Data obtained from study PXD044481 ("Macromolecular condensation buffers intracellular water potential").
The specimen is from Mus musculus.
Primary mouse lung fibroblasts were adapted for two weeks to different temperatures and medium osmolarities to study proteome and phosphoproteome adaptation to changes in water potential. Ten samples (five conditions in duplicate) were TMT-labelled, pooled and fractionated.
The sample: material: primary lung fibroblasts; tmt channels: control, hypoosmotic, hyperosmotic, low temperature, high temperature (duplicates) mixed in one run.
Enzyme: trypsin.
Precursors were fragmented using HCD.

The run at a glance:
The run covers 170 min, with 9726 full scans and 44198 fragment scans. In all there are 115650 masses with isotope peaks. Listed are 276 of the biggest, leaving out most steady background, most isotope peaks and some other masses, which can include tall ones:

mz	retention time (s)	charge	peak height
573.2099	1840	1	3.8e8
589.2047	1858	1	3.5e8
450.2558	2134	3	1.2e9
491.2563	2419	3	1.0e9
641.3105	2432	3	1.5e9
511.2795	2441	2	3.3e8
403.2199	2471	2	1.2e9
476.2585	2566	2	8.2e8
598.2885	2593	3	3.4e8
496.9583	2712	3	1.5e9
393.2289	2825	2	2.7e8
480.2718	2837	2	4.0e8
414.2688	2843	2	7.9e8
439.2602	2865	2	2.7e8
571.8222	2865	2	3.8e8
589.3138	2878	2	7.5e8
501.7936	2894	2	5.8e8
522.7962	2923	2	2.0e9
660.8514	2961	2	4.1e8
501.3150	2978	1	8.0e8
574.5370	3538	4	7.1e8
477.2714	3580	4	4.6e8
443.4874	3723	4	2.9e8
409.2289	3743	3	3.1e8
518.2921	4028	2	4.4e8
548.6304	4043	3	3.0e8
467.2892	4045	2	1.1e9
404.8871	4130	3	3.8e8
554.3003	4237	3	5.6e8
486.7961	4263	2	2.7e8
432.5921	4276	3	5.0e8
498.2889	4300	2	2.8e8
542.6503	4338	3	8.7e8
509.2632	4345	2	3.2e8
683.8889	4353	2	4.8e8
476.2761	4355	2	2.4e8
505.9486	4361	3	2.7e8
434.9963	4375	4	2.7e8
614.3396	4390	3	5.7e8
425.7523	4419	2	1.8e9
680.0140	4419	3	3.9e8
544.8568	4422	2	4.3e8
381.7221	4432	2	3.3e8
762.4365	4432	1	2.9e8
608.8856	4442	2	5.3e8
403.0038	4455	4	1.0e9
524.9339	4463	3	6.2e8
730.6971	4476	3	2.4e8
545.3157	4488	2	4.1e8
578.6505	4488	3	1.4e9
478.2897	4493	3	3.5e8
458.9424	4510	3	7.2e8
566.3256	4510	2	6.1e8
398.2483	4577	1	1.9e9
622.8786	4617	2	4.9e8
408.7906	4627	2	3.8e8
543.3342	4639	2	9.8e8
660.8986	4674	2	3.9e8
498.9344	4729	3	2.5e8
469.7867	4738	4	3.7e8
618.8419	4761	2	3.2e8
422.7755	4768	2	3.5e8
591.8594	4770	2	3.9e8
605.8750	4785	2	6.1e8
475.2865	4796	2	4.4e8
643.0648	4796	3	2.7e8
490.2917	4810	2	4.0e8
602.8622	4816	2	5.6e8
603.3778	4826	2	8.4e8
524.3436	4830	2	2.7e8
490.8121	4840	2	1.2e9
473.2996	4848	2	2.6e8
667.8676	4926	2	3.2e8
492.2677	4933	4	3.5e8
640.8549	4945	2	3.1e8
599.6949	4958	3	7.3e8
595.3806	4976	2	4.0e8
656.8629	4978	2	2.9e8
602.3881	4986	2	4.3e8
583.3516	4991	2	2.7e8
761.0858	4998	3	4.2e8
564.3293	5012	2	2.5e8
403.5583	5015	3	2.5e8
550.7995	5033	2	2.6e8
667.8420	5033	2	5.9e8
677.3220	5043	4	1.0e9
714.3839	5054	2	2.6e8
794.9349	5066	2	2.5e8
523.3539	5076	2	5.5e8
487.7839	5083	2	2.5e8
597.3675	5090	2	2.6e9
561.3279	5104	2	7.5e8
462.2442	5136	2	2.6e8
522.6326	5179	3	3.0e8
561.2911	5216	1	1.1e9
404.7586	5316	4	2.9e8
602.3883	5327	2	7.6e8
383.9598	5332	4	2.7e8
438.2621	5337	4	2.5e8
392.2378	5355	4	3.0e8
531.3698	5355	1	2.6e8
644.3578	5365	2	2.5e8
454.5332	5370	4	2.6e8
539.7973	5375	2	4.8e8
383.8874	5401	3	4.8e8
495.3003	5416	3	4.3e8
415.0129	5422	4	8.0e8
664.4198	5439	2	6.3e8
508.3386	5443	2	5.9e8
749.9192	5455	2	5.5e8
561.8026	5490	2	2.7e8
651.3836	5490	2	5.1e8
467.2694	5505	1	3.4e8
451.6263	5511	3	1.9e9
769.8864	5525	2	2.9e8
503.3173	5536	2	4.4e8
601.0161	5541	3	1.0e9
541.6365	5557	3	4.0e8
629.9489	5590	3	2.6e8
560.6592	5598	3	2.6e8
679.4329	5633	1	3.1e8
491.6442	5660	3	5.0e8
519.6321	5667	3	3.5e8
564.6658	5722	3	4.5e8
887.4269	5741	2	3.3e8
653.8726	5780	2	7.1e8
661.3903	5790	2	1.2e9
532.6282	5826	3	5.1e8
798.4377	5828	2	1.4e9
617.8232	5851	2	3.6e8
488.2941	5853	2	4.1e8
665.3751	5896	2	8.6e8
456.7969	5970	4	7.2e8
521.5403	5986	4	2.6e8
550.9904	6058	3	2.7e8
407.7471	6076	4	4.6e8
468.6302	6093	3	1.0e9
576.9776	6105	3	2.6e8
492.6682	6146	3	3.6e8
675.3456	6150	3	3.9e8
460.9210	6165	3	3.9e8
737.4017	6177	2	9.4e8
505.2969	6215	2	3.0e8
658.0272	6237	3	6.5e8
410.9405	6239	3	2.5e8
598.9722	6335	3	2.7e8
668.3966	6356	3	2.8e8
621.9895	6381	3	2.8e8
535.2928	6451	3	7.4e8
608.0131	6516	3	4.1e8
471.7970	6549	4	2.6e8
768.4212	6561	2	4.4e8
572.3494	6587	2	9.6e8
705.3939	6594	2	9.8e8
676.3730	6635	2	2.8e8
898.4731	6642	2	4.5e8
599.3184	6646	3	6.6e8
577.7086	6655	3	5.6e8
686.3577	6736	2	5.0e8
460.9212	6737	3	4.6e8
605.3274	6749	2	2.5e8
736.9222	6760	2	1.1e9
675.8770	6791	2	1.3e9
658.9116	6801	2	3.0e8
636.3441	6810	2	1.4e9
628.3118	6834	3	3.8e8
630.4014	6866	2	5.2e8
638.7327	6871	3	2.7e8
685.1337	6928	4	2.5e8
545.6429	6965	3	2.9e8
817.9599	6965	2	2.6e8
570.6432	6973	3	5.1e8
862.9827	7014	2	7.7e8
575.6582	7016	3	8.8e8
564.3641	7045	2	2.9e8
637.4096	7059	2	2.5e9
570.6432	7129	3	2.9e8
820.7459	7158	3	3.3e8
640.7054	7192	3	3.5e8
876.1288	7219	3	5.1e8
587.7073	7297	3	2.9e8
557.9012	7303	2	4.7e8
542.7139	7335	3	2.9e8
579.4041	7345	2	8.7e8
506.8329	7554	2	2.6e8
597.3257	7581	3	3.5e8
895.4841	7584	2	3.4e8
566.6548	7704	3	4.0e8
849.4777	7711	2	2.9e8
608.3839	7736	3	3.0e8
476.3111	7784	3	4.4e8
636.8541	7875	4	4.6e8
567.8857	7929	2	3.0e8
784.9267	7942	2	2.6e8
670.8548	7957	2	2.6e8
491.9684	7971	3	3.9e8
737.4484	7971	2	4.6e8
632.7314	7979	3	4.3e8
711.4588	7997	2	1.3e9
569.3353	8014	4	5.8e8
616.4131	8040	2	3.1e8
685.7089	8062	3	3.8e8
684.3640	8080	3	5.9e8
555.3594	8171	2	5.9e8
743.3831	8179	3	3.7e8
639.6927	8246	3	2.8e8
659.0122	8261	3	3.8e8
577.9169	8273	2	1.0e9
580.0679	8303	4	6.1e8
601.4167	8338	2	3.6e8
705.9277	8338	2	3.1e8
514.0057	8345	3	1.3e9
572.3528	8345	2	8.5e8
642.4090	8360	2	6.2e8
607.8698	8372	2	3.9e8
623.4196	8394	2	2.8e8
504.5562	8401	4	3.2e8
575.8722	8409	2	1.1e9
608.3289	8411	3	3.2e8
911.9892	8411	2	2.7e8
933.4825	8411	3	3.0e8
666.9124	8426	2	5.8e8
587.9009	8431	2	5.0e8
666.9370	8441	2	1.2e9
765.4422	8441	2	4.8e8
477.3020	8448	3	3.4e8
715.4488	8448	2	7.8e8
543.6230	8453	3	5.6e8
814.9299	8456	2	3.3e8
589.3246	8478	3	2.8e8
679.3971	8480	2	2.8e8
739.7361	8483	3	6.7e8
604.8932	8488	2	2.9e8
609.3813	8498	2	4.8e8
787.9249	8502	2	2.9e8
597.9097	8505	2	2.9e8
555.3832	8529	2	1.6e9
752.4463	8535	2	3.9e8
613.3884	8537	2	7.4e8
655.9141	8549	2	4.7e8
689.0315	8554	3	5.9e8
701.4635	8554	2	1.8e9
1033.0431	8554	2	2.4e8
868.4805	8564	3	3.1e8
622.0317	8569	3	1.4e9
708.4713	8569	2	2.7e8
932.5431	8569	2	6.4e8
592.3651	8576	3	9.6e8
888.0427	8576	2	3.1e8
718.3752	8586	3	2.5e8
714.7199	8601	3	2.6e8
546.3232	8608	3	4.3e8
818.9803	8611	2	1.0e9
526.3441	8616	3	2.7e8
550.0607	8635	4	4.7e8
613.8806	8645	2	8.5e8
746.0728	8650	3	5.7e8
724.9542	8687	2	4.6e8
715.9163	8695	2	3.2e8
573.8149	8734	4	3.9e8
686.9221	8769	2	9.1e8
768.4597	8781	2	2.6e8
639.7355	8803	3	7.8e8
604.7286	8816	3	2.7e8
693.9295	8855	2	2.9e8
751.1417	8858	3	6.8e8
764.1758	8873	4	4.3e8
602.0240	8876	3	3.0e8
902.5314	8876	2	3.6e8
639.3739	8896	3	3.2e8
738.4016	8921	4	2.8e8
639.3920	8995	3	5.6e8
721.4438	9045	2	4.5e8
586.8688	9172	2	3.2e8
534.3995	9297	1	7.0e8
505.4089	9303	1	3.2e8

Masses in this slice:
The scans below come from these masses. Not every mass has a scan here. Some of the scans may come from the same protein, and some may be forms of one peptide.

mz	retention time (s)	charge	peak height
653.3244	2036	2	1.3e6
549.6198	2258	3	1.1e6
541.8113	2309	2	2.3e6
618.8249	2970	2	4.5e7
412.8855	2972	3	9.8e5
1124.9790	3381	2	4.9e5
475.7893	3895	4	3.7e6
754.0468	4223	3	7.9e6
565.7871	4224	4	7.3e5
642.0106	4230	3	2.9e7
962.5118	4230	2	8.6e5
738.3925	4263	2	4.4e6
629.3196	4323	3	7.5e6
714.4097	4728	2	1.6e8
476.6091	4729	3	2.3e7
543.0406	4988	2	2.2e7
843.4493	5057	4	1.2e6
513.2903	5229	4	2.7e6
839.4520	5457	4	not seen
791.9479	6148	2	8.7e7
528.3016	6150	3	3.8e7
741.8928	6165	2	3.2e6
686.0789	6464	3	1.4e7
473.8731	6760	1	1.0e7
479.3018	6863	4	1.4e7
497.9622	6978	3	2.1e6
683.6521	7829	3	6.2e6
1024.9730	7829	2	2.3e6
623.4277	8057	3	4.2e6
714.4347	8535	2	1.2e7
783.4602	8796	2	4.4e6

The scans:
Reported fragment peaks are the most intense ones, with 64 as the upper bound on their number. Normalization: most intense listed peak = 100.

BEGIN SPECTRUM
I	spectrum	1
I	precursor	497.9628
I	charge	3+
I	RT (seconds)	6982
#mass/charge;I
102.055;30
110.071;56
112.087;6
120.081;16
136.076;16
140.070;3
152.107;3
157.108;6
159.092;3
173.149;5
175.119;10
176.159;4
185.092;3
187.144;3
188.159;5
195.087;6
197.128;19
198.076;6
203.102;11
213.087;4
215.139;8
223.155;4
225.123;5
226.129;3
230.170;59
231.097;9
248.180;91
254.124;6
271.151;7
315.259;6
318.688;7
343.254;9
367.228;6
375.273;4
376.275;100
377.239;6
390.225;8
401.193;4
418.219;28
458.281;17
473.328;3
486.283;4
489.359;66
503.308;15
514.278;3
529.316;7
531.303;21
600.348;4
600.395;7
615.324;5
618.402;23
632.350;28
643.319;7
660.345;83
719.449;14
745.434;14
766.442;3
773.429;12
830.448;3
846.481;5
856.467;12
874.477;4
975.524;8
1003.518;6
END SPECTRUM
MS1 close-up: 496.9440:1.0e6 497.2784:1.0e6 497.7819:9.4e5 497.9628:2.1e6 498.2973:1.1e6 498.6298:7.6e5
Fragment matches: 102.055 is imm. E, 112.087 is imm. R-NH3, 120.081 is imm. F, 187.144 is int LT-CO, 197.128 is int LT-H2O, 203.102 is int TE-CO, 213.087 is int TE-H2O, 215.139 is int LT, 230.170 is cleaved tag, 231.097 is int TE, 254.124 is b2-NH3, 271.151 is b2, 376.275 is y1, 390.225 is a3, 401.193 is b3-NH3, 418.219 is b3, 489.359 is y2, 503.308 is a4, 514.278 is b4-NH3, 529.316 is y7-NH3++, 531.303 is b4, 600.395 is y3-H2O, 618.402 is y3, 632.350 is a5, 643.319 is b5-NH3, 660.345 is b5, 719.449 is y4, 745.434 is a6, 773.429 is b6, 846.481 is a7, 856.467 is b7-H2O, 874.477 is b7, 975.524 is a8, 1003.518 is b8
Best candidate: RNFLELTELK[TMT6plex] (0.99)

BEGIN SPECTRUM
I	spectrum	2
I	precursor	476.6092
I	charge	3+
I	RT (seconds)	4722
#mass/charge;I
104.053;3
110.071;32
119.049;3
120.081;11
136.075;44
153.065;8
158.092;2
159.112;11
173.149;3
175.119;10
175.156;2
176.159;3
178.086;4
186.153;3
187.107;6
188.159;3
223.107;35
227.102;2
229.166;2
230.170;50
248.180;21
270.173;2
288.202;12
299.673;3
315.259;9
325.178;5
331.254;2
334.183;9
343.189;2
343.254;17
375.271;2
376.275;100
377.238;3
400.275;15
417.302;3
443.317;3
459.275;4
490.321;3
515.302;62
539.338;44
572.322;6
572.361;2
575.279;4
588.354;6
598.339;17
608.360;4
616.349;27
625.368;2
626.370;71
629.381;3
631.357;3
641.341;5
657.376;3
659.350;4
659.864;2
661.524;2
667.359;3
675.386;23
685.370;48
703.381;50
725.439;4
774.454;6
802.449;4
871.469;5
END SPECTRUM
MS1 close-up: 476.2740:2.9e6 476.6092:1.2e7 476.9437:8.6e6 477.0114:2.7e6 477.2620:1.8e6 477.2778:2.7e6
Fragment matches: 136.075 is imm. Y, 159.112 is int SV-CO, 187.107 is int SV, 230.170 is cleaved tag, 270.173 is y2++, 315.259 is a1, 343.254 is b1, 376.275 is y1, 400.275 is b2, 515.302 is b3, 539.338 is y2, 588.354 is a4, 598.339 is b4-H2O, 608.360 is y3-H2O, 616.349 is b4, 626.370 is y3, 675.386 is a5, 685.370 is b5-H2O, 703.381 is b5, 725.439 is y4, 774.454 is a6, 802.449 is b6, 871.469 is b7-H2O
Best candidate: [TMT6plex]-IGDTSVSYK[TMT6plex] (0.99)

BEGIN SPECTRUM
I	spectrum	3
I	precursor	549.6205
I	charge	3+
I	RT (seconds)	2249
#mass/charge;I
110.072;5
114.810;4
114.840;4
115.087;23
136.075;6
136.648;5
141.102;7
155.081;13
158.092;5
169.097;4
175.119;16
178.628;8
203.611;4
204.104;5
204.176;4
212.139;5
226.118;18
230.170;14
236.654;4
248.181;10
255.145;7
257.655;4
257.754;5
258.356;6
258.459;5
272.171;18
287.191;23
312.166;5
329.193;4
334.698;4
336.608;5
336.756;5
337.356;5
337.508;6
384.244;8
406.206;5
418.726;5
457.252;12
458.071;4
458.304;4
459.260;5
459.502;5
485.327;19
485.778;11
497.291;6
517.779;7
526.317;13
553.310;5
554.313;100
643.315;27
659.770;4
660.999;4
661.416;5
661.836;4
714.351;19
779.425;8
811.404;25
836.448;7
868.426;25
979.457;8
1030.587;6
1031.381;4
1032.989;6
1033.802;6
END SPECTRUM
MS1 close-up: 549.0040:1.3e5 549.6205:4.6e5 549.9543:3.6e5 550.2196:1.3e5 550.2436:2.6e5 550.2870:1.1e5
Fragment matches: 141.102 is int PA-CO, 155.081 is int GP, 158.092 is y1-NH3, 169.097 is int PA, 175.119 is y1, 226.118 is int PQ, 230.170 is cleaved tag, 255.145 is y2-NH3, 272.171 is y2, 287.191 is b1, 312.166 is y3-NH3, 329.193 is y3, 384.244 is b2, 406.206 is y8++, 457.252 is y4, 497.291 is b3, 526.317 is a4, 554.313 is b4, 643.315 is y6, 714.351 is y7, 779.425 is b6, 811.404 is y8, 836.448 is b7, 868.426 is y9, 979.457 is y10-NH3
Best candidate: [TMT6plex]-GPP[Oxidation]GPQGPAGEQGPR (0.75)

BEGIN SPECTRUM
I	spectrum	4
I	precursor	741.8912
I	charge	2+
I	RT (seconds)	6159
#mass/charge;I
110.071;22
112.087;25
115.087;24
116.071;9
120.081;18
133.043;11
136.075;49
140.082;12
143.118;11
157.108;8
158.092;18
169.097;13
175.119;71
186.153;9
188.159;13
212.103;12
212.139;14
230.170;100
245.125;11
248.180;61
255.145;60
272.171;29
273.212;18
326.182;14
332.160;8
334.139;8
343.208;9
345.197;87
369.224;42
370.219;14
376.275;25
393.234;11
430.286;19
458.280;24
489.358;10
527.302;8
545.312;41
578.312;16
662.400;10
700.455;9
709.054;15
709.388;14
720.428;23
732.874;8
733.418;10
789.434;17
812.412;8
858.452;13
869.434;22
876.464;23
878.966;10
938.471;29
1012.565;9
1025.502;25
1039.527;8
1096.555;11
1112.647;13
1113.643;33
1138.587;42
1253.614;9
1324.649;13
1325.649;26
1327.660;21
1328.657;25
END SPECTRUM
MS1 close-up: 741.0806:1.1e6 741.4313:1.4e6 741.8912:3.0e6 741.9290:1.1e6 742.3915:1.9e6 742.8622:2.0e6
Fragment matches: 112.087 is imm. R-NH3, 120.081 is imm. F, 136.075 is imm. Y, 157.108 is y1-H2O, 158.092 is y1-NH3, 169.097 is int AP, 175.119 is y1, 230.170 is cleaved tag, 255.145 is y2-NH3, 272.171 is y2, 326.182 is y3-NH3, 332.160 is int SPF, 343.208 is y3, 345.197 is b1, 430.286 is a2, 458.280 is b2, 527.302 is b3-H2O, 545.312 is b3, 789.434 is b5, 858.452 is b6-H2O, 876.464 is b6, 938.471 is y8, 1025.502 is y9, 1039.527 is b7, 1138.587 is y10
Best candidate: [TMT6plex]-DISPFSYTAPR (0.99)

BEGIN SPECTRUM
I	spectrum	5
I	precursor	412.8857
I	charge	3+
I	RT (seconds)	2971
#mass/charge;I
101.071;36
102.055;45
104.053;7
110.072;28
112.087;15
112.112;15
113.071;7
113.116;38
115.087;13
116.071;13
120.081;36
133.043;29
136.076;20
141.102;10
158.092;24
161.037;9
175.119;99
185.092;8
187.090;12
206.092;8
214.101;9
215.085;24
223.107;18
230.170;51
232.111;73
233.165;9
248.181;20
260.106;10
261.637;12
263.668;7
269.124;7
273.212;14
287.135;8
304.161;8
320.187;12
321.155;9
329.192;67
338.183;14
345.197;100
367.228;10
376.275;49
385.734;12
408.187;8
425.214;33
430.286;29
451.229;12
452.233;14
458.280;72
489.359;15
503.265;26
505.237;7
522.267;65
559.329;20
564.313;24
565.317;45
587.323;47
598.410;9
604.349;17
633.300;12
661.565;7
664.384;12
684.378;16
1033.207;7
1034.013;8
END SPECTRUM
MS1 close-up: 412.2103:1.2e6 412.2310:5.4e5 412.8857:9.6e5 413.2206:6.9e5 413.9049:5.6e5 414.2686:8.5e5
Fragment matches: 101.071 is imm. Q, 102.055 is imm. E, 112.087 is imm. R-NH3, 136.076 is imm. Y, 158.092 is y1-NH3, 175.119 is y1, 230.170 is cleaved tag, 261.637 is y4++, 321.155 is y2-NH3, 338.183 is y2, 345.197 is b1, 408.187 is y3-NH3, 425.214 is y3, 430.286 is a2, 458.280 is b2, 505.237 is y4-NH3, 522.267 is y4, 559.329 is a3, 587.323 is b3, 633.300 is y5-NH3
Best candidate: [TMT6plex]-DLEQPSYR (0.99)

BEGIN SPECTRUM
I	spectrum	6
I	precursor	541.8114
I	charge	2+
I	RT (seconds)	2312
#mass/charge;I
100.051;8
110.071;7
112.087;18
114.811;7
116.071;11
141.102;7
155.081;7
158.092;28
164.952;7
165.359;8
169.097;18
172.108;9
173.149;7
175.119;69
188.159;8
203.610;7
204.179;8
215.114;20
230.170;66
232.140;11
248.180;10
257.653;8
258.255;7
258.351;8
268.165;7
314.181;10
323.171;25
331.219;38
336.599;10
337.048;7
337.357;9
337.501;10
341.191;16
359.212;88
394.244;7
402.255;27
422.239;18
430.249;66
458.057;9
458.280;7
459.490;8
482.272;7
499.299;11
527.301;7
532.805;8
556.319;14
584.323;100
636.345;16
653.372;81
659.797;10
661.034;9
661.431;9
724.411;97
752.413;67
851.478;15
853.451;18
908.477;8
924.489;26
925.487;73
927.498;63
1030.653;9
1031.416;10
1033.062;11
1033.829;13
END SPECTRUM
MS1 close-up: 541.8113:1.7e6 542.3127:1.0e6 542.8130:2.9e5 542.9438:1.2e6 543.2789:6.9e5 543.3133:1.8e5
Fragment matches: 112.087 is imm. R-NH3, 141.102 is int AP-CO, 155.081 is int PG, 158.092 is y1-NH3, 169.097 is int AP, 175.119 is y1, 215.114 is y2-NH3, 230.170 is cleaved tag, 232.140 is y2, 268.165 is int PAV, 314.181 is y3-NH3, 323.171 is int APGP, 331.219 is a1, 359.212 is b1, 402.255 is a2, 422.239 is int PGPAV, 430.249 is b2, 482.272 is y5-NH3, 499.299 is y5, 527.301 is b3, 532.805 is precursor-H2O++, 556.319 is y6, 584.323 is b4, 636.345 is y7-NH3, 653.372 is y7, 724.411 is y8, 752.413 is b6, 851.478 is b7
Best candidate: [TMT6plex]-EAPGPAVGR (0.99)

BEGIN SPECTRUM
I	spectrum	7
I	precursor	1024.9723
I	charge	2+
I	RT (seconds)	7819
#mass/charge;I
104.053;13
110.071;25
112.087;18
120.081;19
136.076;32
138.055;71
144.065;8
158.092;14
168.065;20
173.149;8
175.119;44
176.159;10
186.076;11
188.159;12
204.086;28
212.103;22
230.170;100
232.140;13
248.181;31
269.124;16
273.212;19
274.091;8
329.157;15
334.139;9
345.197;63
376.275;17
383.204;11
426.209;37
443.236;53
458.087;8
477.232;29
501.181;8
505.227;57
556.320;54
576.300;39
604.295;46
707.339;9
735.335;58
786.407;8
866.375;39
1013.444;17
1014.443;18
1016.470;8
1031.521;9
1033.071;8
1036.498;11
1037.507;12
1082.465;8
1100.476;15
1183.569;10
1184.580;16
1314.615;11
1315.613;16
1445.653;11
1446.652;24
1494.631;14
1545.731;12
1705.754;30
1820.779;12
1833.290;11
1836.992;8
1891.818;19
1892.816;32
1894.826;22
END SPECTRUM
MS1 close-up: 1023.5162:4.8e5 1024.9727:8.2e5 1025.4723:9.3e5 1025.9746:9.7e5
Fragment matches: 104.053 is imm. M, 112.087 is imm. R-NH3, 120.081 is imm. F, 136.076 is imm. Y, 158.092 is y1-NH3, 175.119 is y1, 212.103 is int PN, 230.170 is cleaved tag, 232.140 is y2, 269.124 is int PNG, 329.157 is y3-NH3, 345.197 is b1, 426.209 is y4-NH3, 443.236 is y4, 477.232 is a2, 505.227 is b2, 556.320 is y5, 576.300 is a3, 604.295 is b3, 707.339 is a4, 735.335 is b4, 786.407 is y7, 866.375 is b5, 1013.444 is b6, 1014.443 is b6 13C, 1016.470 is precursor-NH3++, 1036.498 is y9, 1037.507 is y9 13C, 1082.465 is b7-H2O, 1100.476 is b7, 1183.569 is y10, 1314.615 is y11, 1315.613 is y11 13C, 1445.653 is y12
Best candidate: [TMT6plex]-DC[Carbamidomethyl]VMMFSYTELPNGR (0.99)

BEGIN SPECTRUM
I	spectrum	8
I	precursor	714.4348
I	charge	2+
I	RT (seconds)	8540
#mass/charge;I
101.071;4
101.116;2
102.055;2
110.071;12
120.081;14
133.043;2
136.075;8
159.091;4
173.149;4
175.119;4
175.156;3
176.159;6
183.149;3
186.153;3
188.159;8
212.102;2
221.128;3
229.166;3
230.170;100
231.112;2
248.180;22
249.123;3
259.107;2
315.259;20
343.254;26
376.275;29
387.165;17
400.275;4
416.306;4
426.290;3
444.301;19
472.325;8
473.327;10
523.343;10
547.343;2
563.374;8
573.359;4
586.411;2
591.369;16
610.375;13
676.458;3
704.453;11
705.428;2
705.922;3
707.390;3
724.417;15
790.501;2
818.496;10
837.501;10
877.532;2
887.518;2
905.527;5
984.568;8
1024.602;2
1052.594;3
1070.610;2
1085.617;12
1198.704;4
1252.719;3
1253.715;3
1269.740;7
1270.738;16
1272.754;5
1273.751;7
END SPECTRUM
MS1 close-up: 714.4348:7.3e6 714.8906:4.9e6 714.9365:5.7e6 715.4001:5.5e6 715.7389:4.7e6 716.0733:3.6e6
Fragment matches: 120.081 is imm. F, 221.128 is int TF-CO, 230.170 is cleaved tag, 231.112 is int TF-H2O, 249.123 is int TF, 315.259 is a1, 343.254 is b1, 376.275 is y1, 416.306 is a2, 426.290 is b2-H2O, 444.301 is b2, 523.343 is y2, 563.374 is a3, 573.359 is b3-H2O, 591.369 is b3, 610.375 is y3, 676.458 is a4, 704.453 is b4, 705.428 is precursor-H2O++, 705.922 is precursor-NH3++, 707.390 is y4-NH3, 724.417 is y4, 790.501 is a5, 818.496 is b5, 837.501 is y5, 877.532 is a6, 887.518 is b6-H2O, 905.527 is b6, 984.568 is y6, 1024.602 is a7, 1052.594 is b7, 1085.617 is y7
Best candidate: [TMT6plex]-LTFLNSFK[TMT6plex] (0.99)

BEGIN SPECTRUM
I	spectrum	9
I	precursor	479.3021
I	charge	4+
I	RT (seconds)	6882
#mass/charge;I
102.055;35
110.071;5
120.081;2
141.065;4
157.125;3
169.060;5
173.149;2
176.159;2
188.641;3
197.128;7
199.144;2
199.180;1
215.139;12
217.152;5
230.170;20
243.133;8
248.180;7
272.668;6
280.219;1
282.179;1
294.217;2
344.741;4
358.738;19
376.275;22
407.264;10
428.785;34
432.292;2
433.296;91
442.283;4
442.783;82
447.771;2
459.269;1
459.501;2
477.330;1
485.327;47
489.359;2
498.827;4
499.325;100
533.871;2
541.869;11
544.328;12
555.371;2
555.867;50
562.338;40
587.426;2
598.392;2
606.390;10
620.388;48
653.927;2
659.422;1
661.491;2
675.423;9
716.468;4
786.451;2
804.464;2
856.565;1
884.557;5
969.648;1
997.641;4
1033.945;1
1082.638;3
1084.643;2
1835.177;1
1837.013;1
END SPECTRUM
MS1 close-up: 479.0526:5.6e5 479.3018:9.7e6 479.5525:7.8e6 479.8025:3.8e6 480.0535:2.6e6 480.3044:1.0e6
Fragment matches: 102.055 is imm. E, 188.641 is y1++, 215.139 is int LE-CO, 217.152 is y2++, 230.170 is cleaved tag, 243.133 is int LE, 272.668 is y3-H2O++, 282.179 is int PAL, 294.217 is b1++, 358.738 is b2++, 376.275 is y1, 407.264 is b3++, 433.296 is y2, 442.783 is b4++, 499.325 is b5++, 544.328 is y3-H2O, 555.867 is b6++, 562.338 is y3, 587.426 is b1, 620.388 is b7++, 675.423 is y4, 716.468 is b2, 786.451 is y5-H2O, 804.464 is y5, 856.565 is a4, 884.557 is b4, 969.648 is a5, 997.641 is b5, 1084.643 is y8-NH3
Best candidate: [TMT6plex]-K[TMT6plex]EPALLELEGK[TMT6plex] (0.99)

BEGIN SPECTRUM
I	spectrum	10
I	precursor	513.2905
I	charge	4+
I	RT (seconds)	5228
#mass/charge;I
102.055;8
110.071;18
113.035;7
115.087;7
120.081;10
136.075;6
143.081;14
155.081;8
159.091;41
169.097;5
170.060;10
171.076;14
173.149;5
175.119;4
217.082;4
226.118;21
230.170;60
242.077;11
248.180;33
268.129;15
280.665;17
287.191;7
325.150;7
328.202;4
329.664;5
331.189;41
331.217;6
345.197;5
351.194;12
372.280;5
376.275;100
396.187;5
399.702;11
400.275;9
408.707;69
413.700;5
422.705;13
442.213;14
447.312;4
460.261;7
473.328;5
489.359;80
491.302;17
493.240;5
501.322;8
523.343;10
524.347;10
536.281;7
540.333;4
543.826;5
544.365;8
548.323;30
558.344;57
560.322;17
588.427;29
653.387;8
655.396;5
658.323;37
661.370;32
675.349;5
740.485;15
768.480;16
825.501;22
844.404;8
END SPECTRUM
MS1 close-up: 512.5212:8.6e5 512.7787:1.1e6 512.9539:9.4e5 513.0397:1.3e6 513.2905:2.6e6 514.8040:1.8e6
Fragment matches: 102.055 is imm. E, 226.118 is int GPA, 230.170 is cleaved tag, 287.191 is b1, 372.280 is a2, 376.275 is y1, 400.275 is b2, 473.328 is a3, 501.322 is b3, 540.333 is b4-H2O, 558.344 is b4, 655.396 is b5, 740.485 is a6, 768.480 is b6, 825.501 is b7
Best candidate: [TMT6plex]-GLTGPIGPPGPAGAN[Deamidated]GEK[TMT6plex] isolated at M+1 (0.80)

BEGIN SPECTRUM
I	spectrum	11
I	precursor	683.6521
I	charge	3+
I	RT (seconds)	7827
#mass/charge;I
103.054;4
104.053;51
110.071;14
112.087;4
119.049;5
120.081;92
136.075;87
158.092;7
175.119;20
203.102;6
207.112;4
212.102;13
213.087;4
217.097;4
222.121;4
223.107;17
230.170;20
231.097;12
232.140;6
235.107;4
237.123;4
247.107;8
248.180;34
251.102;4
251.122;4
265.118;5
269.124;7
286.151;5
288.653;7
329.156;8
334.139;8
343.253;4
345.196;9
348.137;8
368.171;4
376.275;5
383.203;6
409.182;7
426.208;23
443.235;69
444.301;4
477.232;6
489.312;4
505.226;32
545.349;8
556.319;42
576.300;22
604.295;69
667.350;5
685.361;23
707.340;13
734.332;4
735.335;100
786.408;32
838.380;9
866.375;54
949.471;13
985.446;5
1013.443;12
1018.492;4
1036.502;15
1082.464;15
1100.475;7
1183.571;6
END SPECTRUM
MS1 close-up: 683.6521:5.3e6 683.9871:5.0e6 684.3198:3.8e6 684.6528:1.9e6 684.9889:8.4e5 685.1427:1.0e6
The same neutral mass as scan 7, at another charge and at about the same time. Recurring here: that scan's b7, y1, y2, y4, y5, y7, y9 and y10.
Fragment matches: 104.053 is imm. M, 112.087 is imm. R-NH3, 120.081 is imm. F, 136.075 is imm. Y, 158.092 is y1-NH3, 175.119 is y1, 203.102 is int TE-CO, 207.112 is int FS-CO, 212.102 is int PN, 213.087 is int TE-H2O, 217.097 is int FS-H2O, 222.121 is y4++, 223.107 is int SY-CO, 230.170 is cleaved tag, 231.097 is int TE, 232.140 is y2, 235.107 is int FS, 237.123 is int YT-CO, 247.107 is int YT-H2O, 251.102 is int SY, 265.118 is int YT, 269.124 is int PNG, 329.156 is y3-NH3, 345.196 is b1, 426.208 is y4-NH3, 443.235 is y4, 477.232 is a2, 505.226 is b2, 556.319 is y5, 576.300 is a3, 604.295 is b3, 667.350 is y6-H2O, 685.361 is y6, 707.340 is a4, 735.335 is b4, 786.408 is y7, 838.380 is a5, 866.375 is b5, 949.471 is y8, 985.446 is a6, 1013.443 is b6, 1018.492 is y9-H2O, 1036.502 is y9, 1082.464 is b7-H2O, 1100.475 is b7, 1183.571 is y10
Best candidate: [TMT6plex]-DC[Carbamidomethyl]VMMFSYTELPNGR (0.99)

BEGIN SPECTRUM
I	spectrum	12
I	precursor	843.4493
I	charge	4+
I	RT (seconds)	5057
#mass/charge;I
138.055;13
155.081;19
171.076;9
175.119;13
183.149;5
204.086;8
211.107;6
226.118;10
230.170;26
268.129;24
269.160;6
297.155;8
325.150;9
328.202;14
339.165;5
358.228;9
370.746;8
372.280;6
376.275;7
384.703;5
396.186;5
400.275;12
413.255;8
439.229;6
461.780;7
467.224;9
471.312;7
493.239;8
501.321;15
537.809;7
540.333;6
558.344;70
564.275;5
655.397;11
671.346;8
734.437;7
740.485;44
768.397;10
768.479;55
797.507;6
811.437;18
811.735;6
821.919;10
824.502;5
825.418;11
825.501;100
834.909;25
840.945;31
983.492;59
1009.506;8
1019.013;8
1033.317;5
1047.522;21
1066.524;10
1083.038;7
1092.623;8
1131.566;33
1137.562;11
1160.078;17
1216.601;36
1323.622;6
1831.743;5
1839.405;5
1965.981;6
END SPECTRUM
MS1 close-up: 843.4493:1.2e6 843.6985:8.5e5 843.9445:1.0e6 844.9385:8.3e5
Fragment matches: 155.081 is int GP, 171.076 is int P[Oxidation]G, 175.119 is y1, 211.107 is int PP[Oxidation], 226.118 is int GPA, 230.170 is cleaved tag, 268.129 is int GPP[Oxidation], 297.155 is int PAGA, 325.150 is int GPP[Oxidation]G, 339.165 is int P[Oxidation]GPA, 372.280 is a2, 396.186 is int P[Oxidation]GPAG, 400.275 is b2, 467.224 is int P[Oxidation]GPAGA, 493.239 is int PP[Oxidation]GPAG, 501.321 is b3, 540.333 is b4-H2O, 558.344 is b4, 655.397 is b5, 740.485 is a6, 768.479 is b6, 797.507 is a7, 825.501 is b7, 983.492 is y11, 1019.013 is y20-NH3++, 1047.522 is y21-NH3++, 1083.038 is y22-NH3++, 1092.623 is b10, 1131.566 is y23-NH3++, 1160.078 is y24-NH3++, 1216.601 is y25-NH3++, 1965.981 is y19-NH3
Best candidate: [TMT6plex]-GLTGPIGPP[Oxidation]GPAGANGEK[TMT6plex]GEVGPPGPSGSTGAR (0.35)

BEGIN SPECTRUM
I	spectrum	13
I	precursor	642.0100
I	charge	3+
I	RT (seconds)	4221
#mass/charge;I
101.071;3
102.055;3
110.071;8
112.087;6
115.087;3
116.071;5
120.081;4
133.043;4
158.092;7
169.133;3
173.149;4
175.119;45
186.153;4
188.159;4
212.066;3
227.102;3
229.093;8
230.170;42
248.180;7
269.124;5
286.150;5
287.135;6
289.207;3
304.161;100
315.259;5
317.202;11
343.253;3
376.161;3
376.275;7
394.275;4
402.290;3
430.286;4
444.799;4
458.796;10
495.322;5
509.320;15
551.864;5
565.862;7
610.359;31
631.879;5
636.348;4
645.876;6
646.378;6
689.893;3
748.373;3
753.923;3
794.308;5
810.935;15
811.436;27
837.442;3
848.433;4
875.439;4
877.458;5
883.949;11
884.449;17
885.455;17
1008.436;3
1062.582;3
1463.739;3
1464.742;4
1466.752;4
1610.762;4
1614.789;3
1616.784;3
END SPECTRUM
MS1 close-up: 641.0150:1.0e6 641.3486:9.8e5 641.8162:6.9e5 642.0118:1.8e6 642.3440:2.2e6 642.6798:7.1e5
Fragment matches: 101.071 is imm. Q, 102.055 is imm. E, 112.087 is imm. R-NH3, 133.043 is imm. C(cam), 158.092 is y1-NH3, 175.119 is y1, 230.170 is cleaved tag, 286.150 is y2-H2O, 287.135 is y2-NH3, 289.207 is a1, 304.161 is y2, 317.202 is b1, 394.275 is b3++, 402.290 is a2, 430.286 is b2, 458.796 is b4++, 509.320 is b5++, 565.862 is b6++, 645.876 is b7++, 646.378 is b7++ 13C, 794.308 is y6, 810.935 is b10++, 811.436 is b10++ 13C, 1008.436 is y8
Best candidate: [TMT6plex]-SIK[TMT6plex]ETIC[Carbamidomethyl]SQDER (0.99)

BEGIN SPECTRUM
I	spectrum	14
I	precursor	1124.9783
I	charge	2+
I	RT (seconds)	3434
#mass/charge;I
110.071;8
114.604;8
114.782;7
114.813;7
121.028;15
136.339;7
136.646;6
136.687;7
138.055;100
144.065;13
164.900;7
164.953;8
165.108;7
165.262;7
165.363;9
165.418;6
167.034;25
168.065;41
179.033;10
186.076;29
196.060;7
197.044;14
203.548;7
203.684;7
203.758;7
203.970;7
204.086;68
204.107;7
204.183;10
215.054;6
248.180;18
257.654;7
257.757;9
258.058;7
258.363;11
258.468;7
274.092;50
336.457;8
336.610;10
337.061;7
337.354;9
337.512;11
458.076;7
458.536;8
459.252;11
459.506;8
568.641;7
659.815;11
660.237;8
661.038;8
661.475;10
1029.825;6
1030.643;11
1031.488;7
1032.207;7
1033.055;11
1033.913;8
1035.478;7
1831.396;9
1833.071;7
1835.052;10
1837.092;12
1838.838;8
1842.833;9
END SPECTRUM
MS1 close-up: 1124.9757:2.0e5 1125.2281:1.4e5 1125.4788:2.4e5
Fragment matches: no assignments
Best candidate: no peptide assigned

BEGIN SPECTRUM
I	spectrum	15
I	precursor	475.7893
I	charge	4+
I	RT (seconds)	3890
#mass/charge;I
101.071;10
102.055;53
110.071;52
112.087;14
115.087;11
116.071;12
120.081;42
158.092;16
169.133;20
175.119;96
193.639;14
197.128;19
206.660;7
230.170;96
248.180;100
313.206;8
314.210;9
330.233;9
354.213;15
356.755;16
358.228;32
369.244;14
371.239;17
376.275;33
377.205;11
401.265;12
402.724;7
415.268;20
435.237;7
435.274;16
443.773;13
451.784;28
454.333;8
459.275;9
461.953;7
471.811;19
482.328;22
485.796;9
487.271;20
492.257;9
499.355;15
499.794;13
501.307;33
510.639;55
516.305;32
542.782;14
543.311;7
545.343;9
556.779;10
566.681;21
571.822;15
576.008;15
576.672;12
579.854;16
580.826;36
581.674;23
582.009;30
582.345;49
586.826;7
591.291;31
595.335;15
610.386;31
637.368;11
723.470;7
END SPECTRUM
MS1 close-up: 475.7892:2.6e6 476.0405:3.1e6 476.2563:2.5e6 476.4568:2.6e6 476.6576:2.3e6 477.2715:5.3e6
Fragment matches: 101.071 is imm. Q, 102.055 is imm. E, 112.087 is imm. R-NH3, 158.092 is y1-NH3, 175.119 is y1, 193.639 is b1++, 230.170 is cleaved tag, 314.210 is b3++, 354.213 is y3-NH3, 371.239 is y3, 435.274 is b5++, 451.784 is y6++, 482.328 is b2-NH3, 499.355 is b2, 499.794 is b6++, 510.639 is b9+++, 516.305 is y7++, 543.311 is b7++, 571.822 is y8-H2O++, 576.008 is b11+++, 580.826 is y8++, 586.826 is b8++, 610.386 is b3-NH3, 637.368 is y9++, 723.470 is b4-NH3
Best candidate: [TMT6plex]-RLQIEESSK[TMT6plex]PVR (0.99)

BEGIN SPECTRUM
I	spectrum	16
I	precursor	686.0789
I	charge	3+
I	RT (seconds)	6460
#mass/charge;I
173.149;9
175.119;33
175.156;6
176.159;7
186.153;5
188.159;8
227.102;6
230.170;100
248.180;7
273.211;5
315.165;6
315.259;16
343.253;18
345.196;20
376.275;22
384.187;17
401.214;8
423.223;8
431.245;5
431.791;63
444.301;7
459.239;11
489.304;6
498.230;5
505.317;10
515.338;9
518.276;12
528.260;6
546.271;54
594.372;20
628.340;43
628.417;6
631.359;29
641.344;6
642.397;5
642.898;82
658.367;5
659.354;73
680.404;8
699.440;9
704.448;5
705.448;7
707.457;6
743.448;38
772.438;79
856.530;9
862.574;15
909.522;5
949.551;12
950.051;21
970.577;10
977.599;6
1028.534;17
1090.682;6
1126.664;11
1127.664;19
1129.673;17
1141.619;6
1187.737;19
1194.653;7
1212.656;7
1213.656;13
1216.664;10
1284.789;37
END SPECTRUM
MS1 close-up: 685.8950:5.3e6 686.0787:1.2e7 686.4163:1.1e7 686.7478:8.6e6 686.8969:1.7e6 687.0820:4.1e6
Fragment matches: 230.170 is cleaved tag, 315.165 is int NSI, 345.196 is b1, 376.275 is y1, 423.223 is int PPLD, 431.245 is a2, 431.791 is y3++, 459.239 is b2, 489.304 is y4++, 505.317 is y2, 518.276 is a3, 528.260 is b3-H2O, 546.271 is b3, 594.372 is y6++, 631.359 is a4, 641.344 is b4-H2O, 642.898 is y7++, 659.354 is b4, 680.404 is precursor-NH3+++, 699.440 is y8++, 772.438 is b5, 862.574 is y3, 909.522 is int PPLDK[TMT6plex]E, 977.599 is y4, 1090.682 is y5, 1187.737 is y6, 1194.653 is b9, 1284.789 is y7
Best candidate: [TMT6plex]-DNSILPPLDK[TMT6plex]EK[TMT6plex] (0.99)

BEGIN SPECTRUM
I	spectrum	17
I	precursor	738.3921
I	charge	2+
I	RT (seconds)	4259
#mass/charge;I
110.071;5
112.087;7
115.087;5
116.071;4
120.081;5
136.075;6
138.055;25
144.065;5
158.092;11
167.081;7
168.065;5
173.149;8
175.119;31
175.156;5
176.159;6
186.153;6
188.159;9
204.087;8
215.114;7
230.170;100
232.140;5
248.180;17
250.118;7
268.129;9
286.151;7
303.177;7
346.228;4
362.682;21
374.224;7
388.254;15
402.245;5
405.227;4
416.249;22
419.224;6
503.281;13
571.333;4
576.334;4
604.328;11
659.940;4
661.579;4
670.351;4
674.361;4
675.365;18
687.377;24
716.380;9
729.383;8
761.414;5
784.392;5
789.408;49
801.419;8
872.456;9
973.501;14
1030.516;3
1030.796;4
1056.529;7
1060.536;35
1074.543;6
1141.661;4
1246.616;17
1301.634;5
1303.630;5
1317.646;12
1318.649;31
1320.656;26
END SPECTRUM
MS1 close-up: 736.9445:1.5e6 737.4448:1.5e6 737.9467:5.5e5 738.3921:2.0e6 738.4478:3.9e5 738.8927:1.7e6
Fragment matches: 112.087 is imm. R-NH3, 158.092 is y1-NH3, 175.119 is y1, 215.114 is y2-NH3, 230.170 is cleaved tag, 232.140 is y2, 286.151 is y3-NH3, 303.177 is y3, 388.254 is a1, 402.245 is y4, 416.249 is b1, 503.281 is b2, 576.334 is a3, 604.328 is b3, 670.351 is y7-NH3, 675.365 is b4, 687.377 is y7, 729.383 is precursor-H2O++, 761.414 is a5, 784.392 is y8-NH3, 789.408 is b5, 801.419 is y8, 872.456 is y9, 973.501 is b7, 1056.529 is b8-H2O, 1060.536 is y11, 1074.543 is b8
Best candidate: [TMT6plex]-WSTANPSTVAGR (0.99)

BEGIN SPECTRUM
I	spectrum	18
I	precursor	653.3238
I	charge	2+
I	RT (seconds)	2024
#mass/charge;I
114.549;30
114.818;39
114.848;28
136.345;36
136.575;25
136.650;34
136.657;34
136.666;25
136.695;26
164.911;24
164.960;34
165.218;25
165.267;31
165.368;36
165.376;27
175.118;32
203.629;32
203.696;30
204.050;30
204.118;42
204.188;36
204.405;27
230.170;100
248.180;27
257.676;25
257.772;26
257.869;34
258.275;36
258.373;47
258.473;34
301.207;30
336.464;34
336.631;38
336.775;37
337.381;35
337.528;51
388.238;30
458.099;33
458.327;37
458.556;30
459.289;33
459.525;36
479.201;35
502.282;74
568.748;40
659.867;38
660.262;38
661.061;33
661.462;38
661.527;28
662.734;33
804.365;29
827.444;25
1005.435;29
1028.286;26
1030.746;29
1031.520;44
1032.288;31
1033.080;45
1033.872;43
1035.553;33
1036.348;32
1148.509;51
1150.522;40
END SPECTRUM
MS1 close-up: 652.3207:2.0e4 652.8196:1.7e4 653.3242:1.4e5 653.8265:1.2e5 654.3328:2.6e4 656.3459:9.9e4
Fragment matches: 175.118 is y1, 230.170 is cleaved tag, 301.207 is b1, 388.238 is b2, 479.201 is y4, 502.282 is b3, 804.365 is y7, 827.444 is b6, 1005.435 is y9
Best candidate: [TMT6plex]-ASNPVESGC[Carbamidomethyl]R (0.90)

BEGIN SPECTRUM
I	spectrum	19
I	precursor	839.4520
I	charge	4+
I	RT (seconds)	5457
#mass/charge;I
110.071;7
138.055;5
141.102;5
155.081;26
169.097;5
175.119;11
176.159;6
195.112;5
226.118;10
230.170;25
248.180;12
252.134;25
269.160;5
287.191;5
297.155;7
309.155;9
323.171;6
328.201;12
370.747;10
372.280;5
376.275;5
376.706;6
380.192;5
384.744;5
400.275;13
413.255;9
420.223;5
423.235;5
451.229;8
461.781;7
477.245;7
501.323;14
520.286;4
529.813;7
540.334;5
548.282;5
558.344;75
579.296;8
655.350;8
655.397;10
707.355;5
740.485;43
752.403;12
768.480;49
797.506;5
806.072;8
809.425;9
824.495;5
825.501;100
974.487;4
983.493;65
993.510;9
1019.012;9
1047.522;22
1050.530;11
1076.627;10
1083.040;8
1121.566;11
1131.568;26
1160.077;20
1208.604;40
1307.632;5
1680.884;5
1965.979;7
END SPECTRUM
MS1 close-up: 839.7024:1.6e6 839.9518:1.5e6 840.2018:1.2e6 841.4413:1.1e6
Fragment matches: 141.102 is int PA-CO, 155.081 is int GP, 169.097 is int PA, 175.119 is y1, 195.112 is int PP, 226.118 is int GPA, 230.170 is cleaved tag, 252.134 is int GPP, 287.191 is b1, 297.155 is int PAGA, 309.155 is y7-H2O++, 323.171 is int PGPA, 372.280 is a2, 380.192 is int PGPAG, 400.275 is b2, 420.223 is int PPGPA, 451.229 is int PGPAGA, 477.245 is int PPGPAG, 501.323 is b3, 540.334 is b4-H2O, 548.282 is y6, 558.344 is b4, 655.397 is b5, 740.485 is a6, 768.480 is b6, 797.506 is a7, 825.501 is b7, 983.493 is y11, 1019.012 is y20-NH3++, 1047.522 is y21-NH3++, 1076.627 is b10, 1083.040 is y22-NH3++, 1121.566 is y13-H2O, 1131.568 is y23-NH3++, 1160.077 is y24-NH3++, 1208.604 is y25-NH3++, 1307.632 is y15-H2O, 1965.979 is y19-NH3
Best candidate: [TMT6plex]-GLTGPIGPPGPAGANGEK[TMT6plex]GEVGPPGPSGSTGAR (0.90)

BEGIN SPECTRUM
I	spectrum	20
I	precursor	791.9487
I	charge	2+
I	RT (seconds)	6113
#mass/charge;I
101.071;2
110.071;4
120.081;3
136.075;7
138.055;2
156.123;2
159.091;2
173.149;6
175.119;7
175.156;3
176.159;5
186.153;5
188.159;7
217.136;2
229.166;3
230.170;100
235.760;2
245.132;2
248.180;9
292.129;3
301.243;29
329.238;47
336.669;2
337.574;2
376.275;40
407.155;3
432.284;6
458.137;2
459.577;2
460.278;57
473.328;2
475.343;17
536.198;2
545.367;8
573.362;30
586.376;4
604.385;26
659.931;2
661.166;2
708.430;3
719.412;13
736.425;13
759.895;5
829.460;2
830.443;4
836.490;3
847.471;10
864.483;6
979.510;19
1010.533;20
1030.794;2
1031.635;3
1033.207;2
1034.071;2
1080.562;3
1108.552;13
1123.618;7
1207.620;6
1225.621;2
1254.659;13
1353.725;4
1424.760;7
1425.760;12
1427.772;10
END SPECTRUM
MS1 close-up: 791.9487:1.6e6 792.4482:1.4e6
Fragment matches: 101.071 is imm. Q, 136.075 is imm. Y, 217.136 is int MI-CO, 230.170 is cleaved tag, 245.132 is int MI, 292.129 is int YQ, 301.243 is a1, 329.238 is b1, 376.275 is y1, 407.155 is int YQD, 432.284 is a2, 460.278 is b2, 475.343 is y2, 536.198 is int YQDE, 545.367 is a3, 573.362 is b3, 586.376 is y3-H2O, 604.385 is y3, 708.430 is a4, 719.412 is y4, 736.425 is b4, 829.460 is y5-H2O, 830.443 is y5-NH3, 836.490 is a5, 847.471 is y5, 864.483 is b5, 979.510 is b6, 1010.533 is y6, 1080.562 is a7, 1108.552 is b7, 1123.618 is y7, 1207.620 is b8, 1254.659 is y8
Best candidate: [TMT6plex]-VMIYQDEVK[TMT6plex] (0.99)

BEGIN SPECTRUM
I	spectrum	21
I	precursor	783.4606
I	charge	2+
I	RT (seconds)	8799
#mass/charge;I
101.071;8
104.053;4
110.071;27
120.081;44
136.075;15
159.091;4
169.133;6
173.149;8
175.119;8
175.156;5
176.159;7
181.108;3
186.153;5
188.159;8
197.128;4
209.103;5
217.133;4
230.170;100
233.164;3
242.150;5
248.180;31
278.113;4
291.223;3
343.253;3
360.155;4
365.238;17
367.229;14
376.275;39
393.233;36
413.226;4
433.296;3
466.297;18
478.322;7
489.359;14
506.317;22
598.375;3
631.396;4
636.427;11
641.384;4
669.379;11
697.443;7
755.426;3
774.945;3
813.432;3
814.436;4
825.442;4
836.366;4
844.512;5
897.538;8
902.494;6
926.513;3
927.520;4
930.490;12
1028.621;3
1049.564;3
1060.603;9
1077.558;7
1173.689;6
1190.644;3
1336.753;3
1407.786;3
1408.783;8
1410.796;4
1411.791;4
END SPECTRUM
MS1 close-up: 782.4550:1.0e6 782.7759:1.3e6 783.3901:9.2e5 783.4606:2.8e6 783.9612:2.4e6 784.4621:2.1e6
Fragment matches: 120.081 is imm. F, 136.075 is imm. Y, 230.170 is cleaved tag, 278.113 is int YN, 365.238 is a1, 376.275 is y1, 393.233 is b1, 478.322 is a2, 489.359 is y2, 506.317 is b2, 636.427 is y3, 641.384 is a3, 669.379 is b3, 774.945 is precursor-NH3++, 897.538 is y5, 902.494 is a5, 930.490 is b5, 1049.564 is a6, 1060.603 is y6, 1077.558 is b6, 1173.689 is y7, 1190.644 is b7
Best candidate: [TMT6plex]-YLYNFFLK[TMT6plex] (0.99)

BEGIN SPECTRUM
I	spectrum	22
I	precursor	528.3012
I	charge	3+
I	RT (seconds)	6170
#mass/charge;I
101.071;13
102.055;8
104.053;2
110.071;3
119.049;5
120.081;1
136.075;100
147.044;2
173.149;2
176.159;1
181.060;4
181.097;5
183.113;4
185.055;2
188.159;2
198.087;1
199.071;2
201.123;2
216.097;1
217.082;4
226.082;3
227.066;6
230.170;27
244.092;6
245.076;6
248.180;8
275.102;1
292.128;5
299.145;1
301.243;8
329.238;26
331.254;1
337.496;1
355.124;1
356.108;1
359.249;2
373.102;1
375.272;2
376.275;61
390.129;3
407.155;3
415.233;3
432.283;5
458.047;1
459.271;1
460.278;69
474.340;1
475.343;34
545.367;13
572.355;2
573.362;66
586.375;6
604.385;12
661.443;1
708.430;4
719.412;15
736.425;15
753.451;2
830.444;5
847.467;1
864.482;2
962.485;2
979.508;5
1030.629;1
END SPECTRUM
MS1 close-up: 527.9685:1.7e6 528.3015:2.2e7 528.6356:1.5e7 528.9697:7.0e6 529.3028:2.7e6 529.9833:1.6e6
The same neutral mass as scan 20, in a different charge state. Recurring here: scan 20's b4, b5, b6, y1, y2, y3, y4 and y5.
Fragment matches: 101.071 is imm. Q, 102.055 is imm. E, 104.053 is imm. M, 136.075 is imm. Y, 216.097 is int QD-CO, 217.082 is int DE-CO, 227.066 is int DE-H2O, 230.170 is cleaved tag, 244.092 is int QD, 245.076 is int DE, 292.128 is int YQ, 301.243 is a1, 329.238 is b1, 359.249 is y1-NH3, 376.275 is y1, 407.155 is int YQD, 415.233 is y5-H2O++, 432.283 is a2, 460.278 is b2, 475.343 is y2, 545.367 is a3, 573.362 is b3, 586.375 is y3-H2O, 604.385 is y3, 708.430 is a4, 719.412 is y4, 736.425 is b4, 830.444 is y5-NH3, 847.467 is y5, 864.482 is b5, 962.485 is b6-NH3, 979.508 is b6
Best candidate: [TMT6plex]-VMIYQDEVK[TMT6plex] (0.99)

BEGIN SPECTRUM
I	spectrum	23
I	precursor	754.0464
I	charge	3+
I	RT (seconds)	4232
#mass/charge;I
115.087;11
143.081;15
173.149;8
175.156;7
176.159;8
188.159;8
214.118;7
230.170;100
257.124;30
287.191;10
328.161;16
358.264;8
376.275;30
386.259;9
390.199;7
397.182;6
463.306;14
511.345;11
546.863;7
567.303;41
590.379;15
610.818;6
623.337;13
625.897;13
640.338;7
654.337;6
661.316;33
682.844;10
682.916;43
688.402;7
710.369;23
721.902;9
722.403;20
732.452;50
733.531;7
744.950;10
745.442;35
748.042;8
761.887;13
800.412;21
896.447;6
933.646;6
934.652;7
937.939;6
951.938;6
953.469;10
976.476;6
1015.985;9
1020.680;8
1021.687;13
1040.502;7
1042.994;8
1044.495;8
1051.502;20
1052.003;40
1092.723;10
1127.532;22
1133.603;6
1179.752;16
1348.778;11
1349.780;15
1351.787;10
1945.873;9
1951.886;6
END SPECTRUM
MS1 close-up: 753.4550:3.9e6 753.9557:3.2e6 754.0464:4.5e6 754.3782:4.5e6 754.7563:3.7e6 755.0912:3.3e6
Fragment matches: 230.170 is cleaved tag, 287.191 is b1, 358.264 is a2, 376.275 is y1, 386.259 is b2, 463.306 is y2, 567.303 is b6++, 610.818 is b7++, 623.337 is y3, 654.337 is b8++, 661.316 is b4, 682.844 is b9++, 710.369 is y4, 748.042 is precursor-H2O+++, 800.412 is y10++, 896.447 is y5, 937.939 is y12++, 953.469 is y6, 1040.502 is y7, 1127.532 is y8, 1133.603 is b6
Best candidate: [TMT6plex]-GVC[Carbamidomethyl]DK[TMT6plex]DSSGWSC[Carbamidomethyl]SK[TMT6plex] (0.99)

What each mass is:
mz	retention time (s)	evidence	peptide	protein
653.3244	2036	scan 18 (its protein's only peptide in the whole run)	[TMT6plex]-ASNPVESGC[Carbamidomethyl]R	Ngf (rests on one peptide)
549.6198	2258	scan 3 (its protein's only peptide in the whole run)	[TMT6plex]-GPP[Oxidation]GPQGPAGEQGPR (uncertain)	Col2a1, if the peptide is right (rests on one peptide)
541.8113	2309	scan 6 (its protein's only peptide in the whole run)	[TMT6plex]-EAPGPAVGR	Lztr1 (rests on one peptide)
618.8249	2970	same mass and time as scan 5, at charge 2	[TMT6plex]-DLEQPSYR	Tjp1
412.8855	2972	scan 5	[TMT6plex]-DLEQPSYR	Tjp1
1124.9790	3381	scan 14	no label	-
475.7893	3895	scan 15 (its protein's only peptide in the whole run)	[TMT6plex]-RLQIEESSK[TMT6plex]PVR	Gtf2f2 (rests on one peptide)
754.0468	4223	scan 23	[TMT6plex]-GVC[Carbamidomethyl]DK[TMT6plex]DSSGWSC[Carbamidomethyl]SK[TMT6plex]	Ddx3y
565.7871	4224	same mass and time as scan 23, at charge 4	[TMT6plex]-GVC[Carbamidomethyl]DK[TMT6plex]DSSGWSC[Carbamidomethyl]SK[TMT6plex]	Ddx3y
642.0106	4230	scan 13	[TMT6plex]-SIK[TMT6plex]ETIC[Carbamidomethyl]SQDER	Coro1c
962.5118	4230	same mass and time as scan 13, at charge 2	[TMT6plex]-SIK[TMT6plex]ETIC[Carbamidomethyl]SQDER	Coro1c
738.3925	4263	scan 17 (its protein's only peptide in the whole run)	[TMT6plex]-WSTANPSTVAGR	Clasp2 (rests on one peptide)
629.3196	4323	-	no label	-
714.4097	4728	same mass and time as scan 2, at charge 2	[TMT6plex]-IGDTSVSYK[TMT6plex]	Lmnb1
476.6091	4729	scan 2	[TMT6plex]-IGDTSVSYK[TMT6plex]	Lmnb1
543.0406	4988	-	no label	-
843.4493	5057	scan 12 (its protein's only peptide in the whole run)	[TMT6plex]-GLTGPIGPP[Oxidation]GPAGANGEK[TMT6plex]GEVGPPGPSGSTGAR (only a guess)	Col2a1, if the peptide is right (rests on one peptide)
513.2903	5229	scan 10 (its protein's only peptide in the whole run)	[TMT6plex]-GLTGPIGPPGPAGAN[Deamidated]GEK[TMT6plex] isolated at M+1 (uncertain)	Col2a1, if the peptide is right (rests on one peptide)
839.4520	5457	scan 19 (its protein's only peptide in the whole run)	[TMT6plex]-GLTGPIGPPGPAGANGEK[TMT6plex]GEVGPPGPSGSTGAR	Col2a1 (rests on one peptide)
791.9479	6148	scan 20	[TMT6plex]-VMIYQDEVK[TMT6plex]	Cavin1
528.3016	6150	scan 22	[TMT6plex]-VMIYQDEVK[TMT6plex]	Cavin1
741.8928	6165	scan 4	[TMT6plex]-DISPFSYTAPR	Itgb5
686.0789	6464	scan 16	[TMT6plex]-DNSILPPLDK[TMT6plex]EK[TMT6plex]	Tjp1
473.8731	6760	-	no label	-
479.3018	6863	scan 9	[TMT6plex]-K[TMT6plex]EPALLELEGK[TMT6plex]	Cap1
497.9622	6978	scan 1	RNFLELTELK[TMT6plex]	Atp6v0a1
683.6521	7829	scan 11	[TMT6plex]-DC[Carbamidomethyl]VMMFSYTELPNGR	Itgb5
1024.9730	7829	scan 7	[TMT6plex]-DC[Carbamidomethyl]VMMFSYTELPNGR	Itgb5
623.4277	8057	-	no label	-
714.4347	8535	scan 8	[TMT6plex]-LTFLNSFK[TMT6plex]	Atp6v0a1 (or a close relative)
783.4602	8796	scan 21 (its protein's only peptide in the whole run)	[TMT6plex]-YLYNFFLK[TMT6plex]	Tbck (rests on one peptide)

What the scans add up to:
- Scans 1 and 8: 2 peptides of V-type proton ATPase 116 kDa subunit a 1 (Atp6v0a1, Q9Z1G4). These scans cover residues 120-129 and 537-544 of its 839 residues. 1 of the peptides could also come from a close relative.
- Scans 4, 7 and 11: 2 peptides of Integrin beta-5 (Itgb5, O70309). These scans cover residues 186-196 and 689-703 of its 798 residues.
- Scans 5 and 16: 2 peptides of Tight junction protein 1 (Tjp1, P39447). These scans cover residues 1053-1060 and 1675-1686 of its 1745 residues.